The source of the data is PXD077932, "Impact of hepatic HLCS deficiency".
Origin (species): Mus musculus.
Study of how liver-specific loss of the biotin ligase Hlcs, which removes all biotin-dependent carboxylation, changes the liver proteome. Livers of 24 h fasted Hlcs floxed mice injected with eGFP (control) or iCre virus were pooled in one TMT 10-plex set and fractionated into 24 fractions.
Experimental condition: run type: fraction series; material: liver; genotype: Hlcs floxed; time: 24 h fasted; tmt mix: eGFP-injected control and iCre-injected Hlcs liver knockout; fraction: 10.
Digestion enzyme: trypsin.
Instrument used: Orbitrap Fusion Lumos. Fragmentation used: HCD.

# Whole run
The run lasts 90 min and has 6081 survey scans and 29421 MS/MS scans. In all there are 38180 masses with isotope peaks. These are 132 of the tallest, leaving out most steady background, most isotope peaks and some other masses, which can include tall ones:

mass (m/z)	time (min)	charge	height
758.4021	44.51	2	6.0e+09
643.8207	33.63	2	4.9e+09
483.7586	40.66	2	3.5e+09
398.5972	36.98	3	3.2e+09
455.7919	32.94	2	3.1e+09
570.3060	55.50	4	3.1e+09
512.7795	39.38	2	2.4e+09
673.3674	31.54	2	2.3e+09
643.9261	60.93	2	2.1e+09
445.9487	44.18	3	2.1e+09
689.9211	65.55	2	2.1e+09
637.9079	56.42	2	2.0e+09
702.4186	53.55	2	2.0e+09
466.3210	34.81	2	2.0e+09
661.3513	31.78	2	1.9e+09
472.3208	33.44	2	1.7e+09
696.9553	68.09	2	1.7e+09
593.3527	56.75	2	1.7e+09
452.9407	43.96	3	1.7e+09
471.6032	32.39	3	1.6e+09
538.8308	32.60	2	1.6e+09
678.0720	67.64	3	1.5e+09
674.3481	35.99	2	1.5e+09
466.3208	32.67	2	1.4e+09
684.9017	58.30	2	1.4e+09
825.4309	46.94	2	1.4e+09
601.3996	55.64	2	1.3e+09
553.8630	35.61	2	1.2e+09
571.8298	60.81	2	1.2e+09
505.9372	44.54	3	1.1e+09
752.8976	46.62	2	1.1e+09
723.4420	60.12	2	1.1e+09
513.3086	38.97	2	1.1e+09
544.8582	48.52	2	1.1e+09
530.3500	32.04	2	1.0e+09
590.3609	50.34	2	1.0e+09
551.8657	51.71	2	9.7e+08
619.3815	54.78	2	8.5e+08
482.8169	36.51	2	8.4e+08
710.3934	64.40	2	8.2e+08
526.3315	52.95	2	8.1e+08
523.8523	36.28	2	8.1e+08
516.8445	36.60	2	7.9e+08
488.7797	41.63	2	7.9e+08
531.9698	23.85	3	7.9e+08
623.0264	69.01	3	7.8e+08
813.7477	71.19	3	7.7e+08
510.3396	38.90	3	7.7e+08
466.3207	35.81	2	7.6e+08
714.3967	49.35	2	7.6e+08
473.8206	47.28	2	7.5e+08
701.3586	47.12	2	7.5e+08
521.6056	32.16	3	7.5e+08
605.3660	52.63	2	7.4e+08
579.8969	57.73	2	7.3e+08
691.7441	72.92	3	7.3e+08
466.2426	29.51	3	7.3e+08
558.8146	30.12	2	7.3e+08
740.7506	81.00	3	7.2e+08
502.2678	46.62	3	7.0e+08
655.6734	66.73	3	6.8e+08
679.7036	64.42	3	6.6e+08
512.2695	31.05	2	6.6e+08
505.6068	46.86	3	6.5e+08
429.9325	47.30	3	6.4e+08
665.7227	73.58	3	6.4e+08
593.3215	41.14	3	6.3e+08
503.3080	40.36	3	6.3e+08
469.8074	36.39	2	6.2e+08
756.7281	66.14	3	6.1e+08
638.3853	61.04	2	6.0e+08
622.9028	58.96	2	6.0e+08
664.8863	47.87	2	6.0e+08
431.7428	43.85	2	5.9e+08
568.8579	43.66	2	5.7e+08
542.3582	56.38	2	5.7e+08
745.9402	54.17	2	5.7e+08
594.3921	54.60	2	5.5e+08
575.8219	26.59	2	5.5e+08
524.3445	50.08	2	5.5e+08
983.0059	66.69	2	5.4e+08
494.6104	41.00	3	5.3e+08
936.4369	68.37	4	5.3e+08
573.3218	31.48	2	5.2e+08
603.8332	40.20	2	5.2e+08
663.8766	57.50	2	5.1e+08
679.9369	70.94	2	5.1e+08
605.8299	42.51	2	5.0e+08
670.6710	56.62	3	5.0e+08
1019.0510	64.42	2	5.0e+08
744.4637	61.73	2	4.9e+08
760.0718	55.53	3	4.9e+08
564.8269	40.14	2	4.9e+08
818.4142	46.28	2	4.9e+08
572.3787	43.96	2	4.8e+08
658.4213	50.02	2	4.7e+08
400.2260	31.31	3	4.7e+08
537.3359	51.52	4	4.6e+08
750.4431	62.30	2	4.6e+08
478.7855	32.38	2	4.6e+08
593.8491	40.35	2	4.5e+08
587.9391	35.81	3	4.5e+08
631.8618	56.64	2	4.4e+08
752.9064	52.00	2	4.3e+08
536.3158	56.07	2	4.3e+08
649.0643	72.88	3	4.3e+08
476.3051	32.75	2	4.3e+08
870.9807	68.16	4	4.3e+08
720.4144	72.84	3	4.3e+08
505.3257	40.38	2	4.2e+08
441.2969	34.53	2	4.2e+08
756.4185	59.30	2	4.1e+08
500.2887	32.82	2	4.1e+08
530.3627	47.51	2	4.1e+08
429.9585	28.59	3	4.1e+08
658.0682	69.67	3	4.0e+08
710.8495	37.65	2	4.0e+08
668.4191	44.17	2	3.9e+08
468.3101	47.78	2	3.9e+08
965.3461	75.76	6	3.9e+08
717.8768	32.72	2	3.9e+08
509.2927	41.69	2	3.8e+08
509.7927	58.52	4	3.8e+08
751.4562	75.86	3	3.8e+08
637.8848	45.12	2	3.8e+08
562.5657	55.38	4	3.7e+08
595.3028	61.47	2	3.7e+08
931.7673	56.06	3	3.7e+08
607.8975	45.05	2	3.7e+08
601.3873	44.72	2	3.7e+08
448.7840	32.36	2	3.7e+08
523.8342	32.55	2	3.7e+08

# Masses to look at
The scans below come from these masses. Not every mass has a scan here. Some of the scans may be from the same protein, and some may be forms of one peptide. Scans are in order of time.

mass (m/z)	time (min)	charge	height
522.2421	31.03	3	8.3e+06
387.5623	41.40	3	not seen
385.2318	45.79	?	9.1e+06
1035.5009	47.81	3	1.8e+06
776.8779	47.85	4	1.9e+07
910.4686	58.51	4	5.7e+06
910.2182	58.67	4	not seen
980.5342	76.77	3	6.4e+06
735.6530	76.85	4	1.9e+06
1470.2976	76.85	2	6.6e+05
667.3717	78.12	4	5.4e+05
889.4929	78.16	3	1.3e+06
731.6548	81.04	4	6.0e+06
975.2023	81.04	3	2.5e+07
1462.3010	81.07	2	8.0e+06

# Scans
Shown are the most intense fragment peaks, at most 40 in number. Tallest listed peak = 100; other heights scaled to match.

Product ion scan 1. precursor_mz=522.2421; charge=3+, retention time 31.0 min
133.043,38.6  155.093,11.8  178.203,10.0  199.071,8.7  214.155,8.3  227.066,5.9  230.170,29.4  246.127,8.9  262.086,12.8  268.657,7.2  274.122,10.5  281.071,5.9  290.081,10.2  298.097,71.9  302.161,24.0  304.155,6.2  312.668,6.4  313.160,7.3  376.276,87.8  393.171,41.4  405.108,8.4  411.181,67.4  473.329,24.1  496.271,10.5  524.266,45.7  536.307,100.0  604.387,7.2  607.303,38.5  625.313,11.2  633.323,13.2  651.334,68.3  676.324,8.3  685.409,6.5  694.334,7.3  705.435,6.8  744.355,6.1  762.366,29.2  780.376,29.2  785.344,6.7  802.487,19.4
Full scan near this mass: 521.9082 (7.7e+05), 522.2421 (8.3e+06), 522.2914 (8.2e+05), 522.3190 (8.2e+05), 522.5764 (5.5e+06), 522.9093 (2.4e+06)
Explained peaks:
y1+ 376.276
y2+ 536.307
y2++ 268.657
y3+ 651.334
y4+ 780.376
b2+ 298.097
b3+ 411.181
b4+ 524.266
b5+ 625.313
b5++ 313.160
b6+ 785.344
y3-H2O+ 633.323
y4-H2O+ 762.366
b5-H2O+ 607.303
b5-H2O++ 304.155
a4+ 496.271
int(C[Carbamidomethyl]L-CO) 246.127
int(TC[Carbamidomethyl]) 262.086
int(C[Carbamidomethyl]L) 274.122
int(C[Carbamidomethyl]E) 290.081
int(C[Carbamidomethyl]ED) 405.108
immonium C(cam) 133.043
tag ion 230.170
Possible peptides:
1. HC[Carbamidomethyl]LLTC[Carbamidomethyl]EDC[Carbamidomethyl]K[TMT6plex] - 0.99

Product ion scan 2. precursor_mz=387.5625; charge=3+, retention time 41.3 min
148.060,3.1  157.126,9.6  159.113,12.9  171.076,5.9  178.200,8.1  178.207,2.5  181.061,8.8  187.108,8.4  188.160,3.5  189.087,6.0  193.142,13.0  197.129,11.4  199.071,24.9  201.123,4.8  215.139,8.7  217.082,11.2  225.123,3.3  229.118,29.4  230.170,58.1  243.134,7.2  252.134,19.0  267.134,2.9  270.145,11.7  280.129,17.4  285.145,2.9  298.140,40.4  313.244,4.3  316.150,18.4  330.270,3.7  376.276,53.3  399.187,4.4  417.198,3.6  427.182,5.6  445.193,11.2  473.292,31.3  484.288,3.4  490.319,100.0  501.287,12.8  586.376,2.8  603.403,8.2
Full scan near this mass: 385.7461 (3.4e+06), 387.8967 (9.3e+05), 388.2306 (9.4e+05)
Explained peaks:
y1+ 376.276
y2+ 490.319
y3+ 603.403
b2+ 217.082
b3+ 316.150
b4+ 445.193
y2-NH3+ 473.292
y3-NH3+ 586.376
b2-H2O+ 199.071
b3-H2O+ 298.140
b4-H2O+ 427.182
a2+ 189.087
a4+ 417.198
int(SV-CO) 159.113
int(SV) 187.108
int(VE-CO) 201.123
int(EI-CO) 215.139
int(EI-H2O) 225.123
int(VE) 229.118
int(EI) 243.134
tag ion 230.170
Possible peptides:
1. ESVEIINK[TMT6plex] - 0.99

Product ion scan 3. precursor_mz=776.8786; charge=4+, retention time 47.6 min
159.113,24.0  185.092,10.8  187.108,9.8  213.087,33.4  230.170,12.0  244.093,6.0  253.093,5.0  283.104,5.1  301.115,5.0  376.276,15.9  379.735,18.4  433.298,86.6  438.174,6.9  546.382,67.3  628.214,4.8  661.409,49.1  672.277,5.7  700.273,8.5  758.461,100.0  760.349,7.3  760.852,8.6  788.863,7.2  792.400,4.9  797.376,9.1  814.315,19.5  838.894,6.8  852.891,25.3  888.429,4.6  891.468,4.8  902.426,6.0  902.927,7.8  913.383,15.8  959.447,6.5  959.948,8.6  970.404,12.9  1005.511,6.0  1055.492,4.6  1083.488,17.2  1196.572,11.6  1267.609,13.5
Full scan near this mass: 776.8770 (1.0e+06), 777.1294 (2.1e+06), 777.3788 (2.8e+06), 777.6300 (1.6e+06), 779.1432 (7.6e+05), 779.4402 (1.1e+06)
Explained peaks:
y1+ 376.276
y2+ 433.298
y3+ 546.382
y4+ 661.409
y5+ 758.461
y5++ 379.735
b2+ 187.108
b6+ 700.273
b7+ 814.315
b8+ 913.383
b9+ 970.404
b10+ 1083.488
b11+ 1196.572
b12+ 1267.609
b14++ 760.349
b15++ 788.863
b16++ 852.891
b17++ 902.426
b18++ 959.447
a2+ 159.113
a6+ 672.277
a10+ 1055.492
int(PD-CO) 185.092
int(PD) 213.087
int(NE) 244.093
int(HD) 253.093
int(DGQ) 301.115
int(HDGQ) 438.174
tag ion 230.170
b14++ isotope 760.852
b17++ isotope 902.927
b18++ isotope 959.948
Possible peptides:
1. SVESC[Carbamidomethyl]HNVGLLAHDGQVNEDGQPDLGK[TMT6plex] - 0.99

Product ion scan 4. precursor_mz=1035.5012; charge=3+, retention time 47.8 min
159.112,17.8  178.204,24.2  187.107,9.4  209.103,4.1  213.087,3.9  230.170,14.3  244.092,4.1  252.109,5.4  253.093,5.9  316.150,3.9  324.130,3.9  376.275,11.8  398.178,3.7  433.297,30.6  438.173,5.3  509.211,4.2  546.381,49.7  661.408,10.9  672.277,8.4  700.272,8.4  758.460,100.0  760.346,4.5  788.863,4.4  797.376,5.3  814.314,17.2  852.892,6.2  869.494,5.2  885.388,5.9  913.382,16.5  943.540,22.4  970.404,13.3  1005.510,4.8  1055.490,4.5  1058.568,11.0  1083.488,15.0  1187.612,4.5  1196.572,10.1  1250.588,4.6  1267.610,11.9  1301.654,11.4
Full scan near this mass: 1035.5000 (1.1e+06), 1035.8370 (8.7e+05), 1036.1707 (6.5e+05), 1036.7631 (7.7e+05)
The same neutral mass as scan 3, at another charge and at about the same time. The peaks in common include scan 3's b14++, b15++, b16++, y1+, y2+, y3+, y4+ and y5+.
Explained peaks:
y1+ 376.275
y2+ 433.297
y3+ 546.381
y4+ 661.408
y5+ 758.460
y7+ 943.540
y8+ 1058.568
y9+ 1187.612
y10+ 1301.654
b2+ 187.107
b3+ 316.150
b6+ 700.272
b7+ 814.314
b8+ 913.382
b9+ 970.404
b10+ 1083.488
b11+ 1196.572
b12+ 1267.610
b14++ 760.346
b15++ 788.863
b16++ 852.892
y6-NH3+ 869.494
b12-NH3+ 1250.588
a2+ 159.112
a6+ 672.277
a8+ 885.388
a10+ 1055.490
int(AH) 209.103
int(PD) 213.087
int(NE) 244.092
int(HN) 252.109
int(HD) 253.093
int(AHD) 324.130
int(HDGQ) 438.173
tag ion 230.170
Possible peptides:
1. SVESC[Carbamidomethyl]HNVGLLAHDGQVNEDGQPDLGK[TMT6plex] - 0.99

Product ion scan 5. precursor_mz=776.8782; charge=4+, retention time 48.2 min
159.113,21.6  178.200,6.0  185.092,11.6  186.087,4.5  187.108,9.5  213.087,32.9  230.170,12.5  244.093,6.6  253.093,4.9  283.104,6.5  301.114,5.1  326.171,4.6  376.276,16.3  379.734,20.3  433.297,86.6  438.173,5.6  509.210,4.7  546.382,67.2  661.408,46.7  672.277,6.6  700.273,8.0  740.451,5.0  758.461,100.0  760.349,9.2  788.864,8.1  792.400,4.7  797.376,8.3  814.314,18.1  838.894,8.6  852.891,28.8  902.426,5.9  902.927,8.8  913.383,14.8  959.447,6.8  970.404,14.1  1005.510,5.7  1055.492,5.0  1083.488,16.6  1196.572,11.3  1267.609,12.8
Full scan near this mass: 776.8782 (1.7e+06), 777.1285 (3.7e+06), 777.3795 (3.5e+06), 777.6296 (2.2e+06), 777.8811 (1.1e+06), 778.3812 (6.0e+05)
The same precursor as scan 3. Shared peaks include scan 3's b17++, b18++, y1+, y2+, y3+, y4+, y5+ and y5++.
Explained peaks:
y1+ 376.276
y2+ 433.297
y3+ 546.382
y4+ 661.408
y5+ 758.461
y5++ 379.734
b2+ 187.108
b6+ 700.273
b7+ 814.314
b8+ 913.383
b9+ 970.404
b10+ 1083.488
b11+ 1196.572
b12+ 1267.609
b14++ 760.349
b15++ 788.864
b16++ 852.891
b17++ 902.426
b18++ 959.447
y5-H2O+ 740.451
a2+ 159.113
a6+ 672.277
a10+ 1055.492
int(PD-CO) 185.092
int(GQ) 186.087
int(PD) 213.087
int(NE) 244.093
int(HD) 253.093
int(DGQ) 301.114
int(PDL) 326.171
int(HDGQ) 438.173
tag ion 230.170
b17++ isotope 902.927
Possible peptides:
1. SVESC[Carbamidomethyl]HNVGLLAHDGQVNEDGQPDLGK[TMT6plex] - 0.99

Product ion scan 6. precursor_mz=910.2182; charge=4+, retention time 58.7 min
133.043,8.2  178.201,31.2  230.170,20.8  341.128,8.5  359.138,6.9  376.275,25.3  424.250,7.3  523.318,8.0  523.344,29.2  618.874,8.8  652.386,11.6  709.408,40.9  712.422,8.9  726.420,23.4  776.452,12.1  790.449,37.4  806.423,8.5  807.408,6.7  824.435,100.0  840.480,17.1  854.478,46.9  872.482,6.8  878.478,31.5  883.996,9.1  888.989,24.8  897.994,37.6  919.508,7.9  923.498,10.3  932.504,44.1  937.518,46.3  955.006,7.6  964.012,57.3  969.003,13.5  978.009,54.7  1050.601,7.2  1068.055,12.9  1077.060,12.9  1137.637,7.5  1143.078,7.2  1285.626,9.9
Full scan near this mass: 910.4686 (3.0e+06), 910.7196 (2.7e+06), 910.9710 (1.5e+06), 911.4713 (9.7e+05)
Explained peaks:
y1+ 376.275
y2+ 523.344
y3+ 652.386
y4+ 709.408
y5+ 824.435
y6+ 937.518
y7+ 1050.601
y8+ 1137.637
b2+ 424.250
b3+ 523.318
b9++ 618.874
b11++ 726.420
b12++ 790.449
b13++ 854.478
b14++ 897.994
b15++ 978.009
b17++ 1077.060
y5-H2O+ 806.423
y5-NH3+ 807.408
y6-H2O+ 919.508
b14-H2O++ 888.989
b15-H2O++ 969.003
b17-H2O++ 1068.055
b21-H2O++ 1285.626
int(C[Carbamidomethyl]PT-H2O) 341.128
int(C[Carbamidomethyl]PT) 359.138
immonium C(cam) 133.043
tag ion 230.170
Possible peptides:
1. [TMT6plex]-GHVLFRPTVSQQQSC[Carbamidomethyl]PTC[Carbamidomethyl]STSLLN[Deamidated]GEFK[TMT6plex] - 0.99

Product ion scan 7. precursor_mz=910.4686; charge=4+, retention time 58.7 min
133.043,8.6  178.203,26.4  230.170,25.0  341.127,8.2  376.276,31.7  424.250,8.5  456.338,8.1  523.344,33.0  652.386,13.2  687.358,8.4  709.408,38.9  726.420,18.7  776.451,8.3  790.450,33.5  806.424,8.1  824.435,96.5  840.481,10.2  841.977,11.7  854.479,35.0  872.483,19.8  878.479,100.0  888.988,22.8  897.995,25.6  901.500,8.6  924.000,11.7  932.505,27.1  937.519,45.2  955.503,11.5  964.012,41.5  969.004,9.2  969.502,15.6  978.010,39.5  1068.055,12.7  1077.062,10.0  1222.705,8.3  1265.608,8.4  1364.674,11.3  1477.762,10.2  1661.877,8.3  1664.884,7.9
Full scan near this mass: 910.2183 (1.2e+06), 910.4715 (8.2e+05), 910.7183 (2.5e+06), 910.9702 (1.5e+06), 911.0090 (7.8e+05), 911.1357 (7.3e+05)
Explained peaks:
y1+ 376.276
y2+ 523.344
y3+ 652.386
y4+ 709.408
y5+ 824.435
y6+ 937.519
b2+ 424.250
b11++ 726.420
b12++ 790.450
b13++ 854.479
b14++ 897.995
b15++ 978.010
b17++ 1077.062
y5-H2O+ 806.424
b14-H2O++ 888.988
b15-H2O++ 969.004
b15-NH3++ 969.502
b17-H2O++ 1068.055
immonium C(cam) 133.043
tag ion 230.170
Possible peptides:
1. [TMT6plex]-GHVLFRPTVSQQQSC[Carbamidomethyl]PTC[Carbamidomethyl]STSLLN[Deamidated]GEFK[TMT6plex] with an M+1 precursor - 0.90

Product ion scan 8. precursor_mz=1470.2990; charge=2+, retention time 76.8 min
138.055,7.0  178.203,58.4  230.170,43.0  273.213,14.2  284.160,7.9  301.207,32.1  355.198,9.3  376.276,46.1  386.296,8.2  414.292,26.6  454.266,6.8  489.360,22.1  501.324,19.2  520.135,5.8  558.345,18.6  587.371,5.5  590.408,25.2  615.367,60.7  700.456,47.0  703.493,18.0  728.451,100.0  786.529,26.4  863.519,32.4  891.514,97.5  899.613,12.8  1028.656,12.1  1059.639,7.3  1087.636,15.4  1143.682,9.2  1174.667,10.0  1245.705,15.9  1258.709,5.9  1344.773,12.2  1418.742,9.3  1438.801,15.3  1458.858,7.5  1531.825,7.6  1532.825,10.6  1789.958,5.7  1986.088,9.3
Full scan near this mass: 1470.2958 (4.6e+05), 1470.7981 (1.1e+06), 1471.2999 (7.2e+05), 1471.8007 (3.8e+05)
Explained peaks:
y1+ 376.276
y2+ 489.360
y3+ 590.408
y4+ 703.493
b1+ 301.207
b2+ 414.292
b3+ 501.324
b4+ 558.345
b5+ 615.367
b6+ 728.451
b7+ 891.514
b9+ 1087.636
b10+ 1174.667
b11+ 1245.705
b12+ 1344.773
y5-CH4SO+ 786.529
y6-CH4SO+ 899.613
y7-CH4SO+ 1028.656
y8-CH4SO+ 1143.682
y9-CH4SO+ 1258.709
y10-CH4SO+ 1418.742
y11-CH4SO+ 1531.825
a1+ 273.213
a2+ 386.296
a5+ 587.371
a6+ 700.456
a7+ 863.519
a9+ 1059.639
int(PVS) 284.160
int(PVSA) 355.198
int(PVSAV) 454.266
int(C[Carbamidomethyl]DDE) 520.135
tag ion 230.170
y11-CH4SO+ isotope 1532.825
Possible peptides:
1. [TMT6plex]-ALSGGLYPVSAVLC[Carbamidomethyl]DDEIM[Oxidation]LTIK[TMT6plex] - 0.99

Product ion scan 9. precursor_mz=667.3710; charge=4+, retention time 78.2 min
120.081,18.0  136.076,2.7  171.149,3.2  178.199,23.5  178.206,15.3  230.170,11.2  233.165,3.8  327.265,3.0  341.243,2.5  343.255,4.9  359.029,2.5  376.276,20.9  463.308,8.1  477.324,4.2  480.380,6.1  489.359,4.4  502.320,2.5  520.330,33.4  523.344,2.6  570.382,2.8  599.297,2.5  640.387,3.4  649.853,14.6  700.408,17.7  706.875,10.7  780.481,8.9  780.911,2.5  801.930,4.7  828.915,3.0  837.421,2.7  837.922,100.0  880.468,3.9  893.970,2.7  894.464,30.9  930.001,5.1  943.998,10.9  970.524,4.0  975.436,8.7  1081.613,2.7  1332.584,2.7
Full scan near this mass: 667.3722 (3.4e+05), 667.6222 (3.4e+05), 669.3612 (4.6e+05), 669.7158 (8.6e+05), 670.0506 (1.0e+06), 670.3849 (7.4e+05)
Explained peaks:
y1+ 376.276
y2+ 463.308
y3+ 520.330
y5+ 780.481
b1+ 343.255
b4+ 700.408
b9++ 649.853
b10++ 706.875
b12++ 837.922
b13++ 894.464
b14++ 943.998
y3-H2O+ 502.320
b6-NH3+ 970.524
b12-H2O++ 828.915
immonium F 120.081
tag ion 230.170
Possible peptides:
1. [TMT6plex]-ILEDMRPVDNFDLVLFGSK[TMT6plex] - 0.99

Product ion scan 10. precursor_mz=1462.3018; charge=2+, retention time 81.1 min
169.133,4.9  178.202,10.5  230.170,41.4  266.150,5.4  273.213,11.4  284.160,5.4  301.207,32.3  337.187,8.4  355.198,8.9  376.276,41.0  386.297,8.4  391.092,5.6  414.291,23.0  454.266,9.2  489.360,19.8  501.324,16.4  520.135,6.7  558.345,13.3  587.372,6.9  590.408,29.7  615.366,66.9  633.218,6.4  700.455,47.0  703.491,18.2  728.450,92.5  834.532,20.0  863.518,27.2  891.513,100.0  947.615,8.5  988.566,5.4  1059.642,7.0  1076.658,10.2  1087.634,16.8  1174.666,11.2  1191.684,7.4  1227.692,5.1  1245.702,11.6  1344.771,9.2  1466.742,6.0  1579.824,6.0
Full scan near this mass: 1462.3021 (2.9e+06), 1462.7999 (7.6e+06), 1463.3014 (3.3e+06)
Against scan 8, the neutral mass is about 15.99 Da lighter. Shared peaks include that scan's b9+, b10+, b11+, b12+, y1+, y2+, y3+ and y4+.
Explained peaks:
y1+ 376.276
y2+ 489.360
y3+ 590.408
y4+ 703.491
y5+ 834.532
y6+ 947.615
y7+ 1076.658
y8+ 1191.684
y10+ 1466.742
y11+ 1579.824
b1+ 301.207
b2+ 414.291
b3+ 501.324
b4+ 558.345
b5+ 615.366
b6+ 728.450
b7+ 891.513
b8+ 988.566
b9+ 1087.634
b10+ 1174.666
b11+ 1245.702
b12+ 1344.771
b11-H2O+ 1227.692
a1+ 273.213
a2+ 386.297
a5+ 587.372
a6+ 700.455
a7+ 863.518
a9+ 1059.642
int(PVS-H2O) 266.150
int(PVS) 284.160
int(PVSA) 355.198
int(C[Carbamidomethyl]DD) 391.092
int(PVSAV) 454.266
int(C[Carbamidomethyl]DDE) 520.135
tag ion 230.170
Possible peptides:
1. [TMT6plex]-ALSGGLYPVSAVLC[Carbamidomethyl]DDEIMLTIK[TMT6plex] - 0.99

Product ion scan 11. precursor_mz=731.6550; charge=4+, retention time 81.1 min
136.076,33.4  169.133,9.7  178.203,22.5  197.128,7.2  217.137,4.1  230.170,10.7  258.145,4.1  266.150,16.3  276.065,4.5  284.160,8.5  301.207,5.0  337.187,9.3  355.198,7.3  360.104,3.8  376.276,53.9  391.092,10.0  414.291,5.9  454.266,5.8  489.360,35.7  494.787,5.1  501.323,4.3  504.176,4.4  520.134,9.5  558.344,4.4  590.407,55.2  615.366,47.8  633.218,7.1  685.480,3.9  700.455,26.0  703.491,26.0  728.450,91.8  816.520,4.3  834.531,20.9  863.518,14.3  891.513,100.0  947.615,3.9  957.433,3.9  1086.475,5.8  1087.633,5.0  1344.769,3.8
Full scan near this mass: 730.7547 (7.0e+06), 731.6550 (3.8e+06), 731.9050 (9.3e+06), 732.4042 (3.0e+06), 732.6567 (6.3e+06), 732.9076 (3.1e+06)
The same neutral mass as scan 10, at another charge and at about the same time. Recurring here: that scan's b9+, b12+, y1+, y2+, y3+, y4+, y5+ and y6+.
Explained peaks:
y1+ 376.276
y2+ 489.360
y3+ 590.407
y4+ 703.491
y5+ 834.531
y6+ 947.615
b1+ 301.207
b2+ 414.291
b3+ 501.323
b4+ 558.344
b5+ 615.366
b6+ 728.450
b7+ 891.513
b9+ 1087.633
b12+ 1344.769
y4-H2O+ 685.480
y5-H2O+ 816.520
a6+ 700.455
a7+ 863.518
int(PV-CO) 169.133
int(PV) 197.128
int(LSG) 258.145
int(PVS-H2O) 266.150
int(C[Carbamidomethyl]D) 276.065
int(PVS) 284.160
int(PVSA) 355.198
int(DDE) 360.104
int(C[Carbamidomethyl]DD) 391.092
int(PVSAV) 454.266
int(LC[Carbamidomethyl]DD) 504.176
int(C[Carbamidomethyl]DDE) 520.134
immonium Y 136.076
tag ion 230.170
Possible peptides:
1. [TMT6plex]-ALSGGLYPVSAVLC[Carbamidomethyl]DDEIMLTIK[TMT6plex] - 0.99

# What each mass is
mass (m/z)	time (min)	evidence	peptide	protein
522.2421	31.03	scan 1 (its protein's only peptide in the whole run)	HC[Carbamidomethyl]LLTC[Carbamidomethyl]EDC[Carbamidomethyl]K[TMT6plex]	Ociad2 (rests on one peptide)
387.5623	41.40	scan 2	ESVEIINK[TMT6plex]	Oat
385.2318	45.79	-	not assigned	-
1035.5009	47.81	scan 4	SVESC[Carbamidomethyl]HNVGLLAHDGQVNEDGQPDLGK[TMT6plex]	Coa7
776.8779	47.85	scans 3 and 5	SVESC[Carbamidomethyl]HNVGLLAHDGQVNEDGQPDLGK[TMT6plex]	Coa7
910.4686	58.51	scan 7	[TMT6plex]-GHVLFRPTVSQQQSC[Carbamidomethyl]PTC[Carbamidomethyl]STSLLN[Deamidated]GEFK[TMT6plex] with an M+1 precursor	Itih1
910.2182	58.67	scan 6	[TMT6plex]-GHVLFRPTVSQQQSC[Carbamidomethyl]PTC[Carbamidomethyl]STSLLN[Deamidated]GEFK[TMT6plex]	Itih1
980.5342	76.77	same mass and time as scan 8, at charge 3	[TMT6plex]-ALSGGLYPVSAVLC[Carbamidomethyl]DDEIM[Oxidation]LTIK[TMT6plex]	Oat
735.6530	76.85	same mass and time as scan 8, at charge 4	[TMT6plex]-ALSGGLYPVSAVLC[Carbamidomethyl]DDEIM[Oxidation]LTIK[TMT6plex]	Oat
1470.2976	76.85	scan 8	[TMT6plex]-ALSGGLYPVSAVLC[Carbamidomethyl]DDEIM[Oxidation]LTIK[TMT6plex]	Oat
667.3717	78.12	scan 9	[TMT6plex]-ILEDMRPVDNFDLVLFGSK[TMT6plex]	Itih1
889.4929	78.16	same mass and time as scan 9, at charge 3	[TMT6plex]-ILEDMRPVDNFDLVLFGSK[TMT6plex]	Itih1
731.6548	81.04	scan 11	[TMT6plex]-ALSGGLYPVSAVLC[Carbamidomethyl]DDEIMLTIK[TMT6plex]	Oat
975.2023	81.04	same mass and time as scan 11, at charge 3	[TMT6plex]-ALSGGLYPVSAVLC[Carbamidomethyl]DDEIMLTIK[TMT6plex]	Oat
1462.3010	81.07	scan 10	[TMT6plex]-ALSGGLYPVSAVLC[Carbamidomethyl]DDEIMLTIK[TMT6plex]	Oat

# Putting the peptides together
- Scans 2, 8, 10 and 11: 2 peptides of Ornithine aminotransferase, mitochondrial (Oat, P29758). These scans cover residues 293-315 and 427-434 of its 439 residues.
- Scans 6, 7 and 9: 2 peptides of Inter-alpha-trypsin inhibitor heavy chain H1 (Itih1, Q61702). These scans cover residues 227-254 and 315-333 of its 907 residues.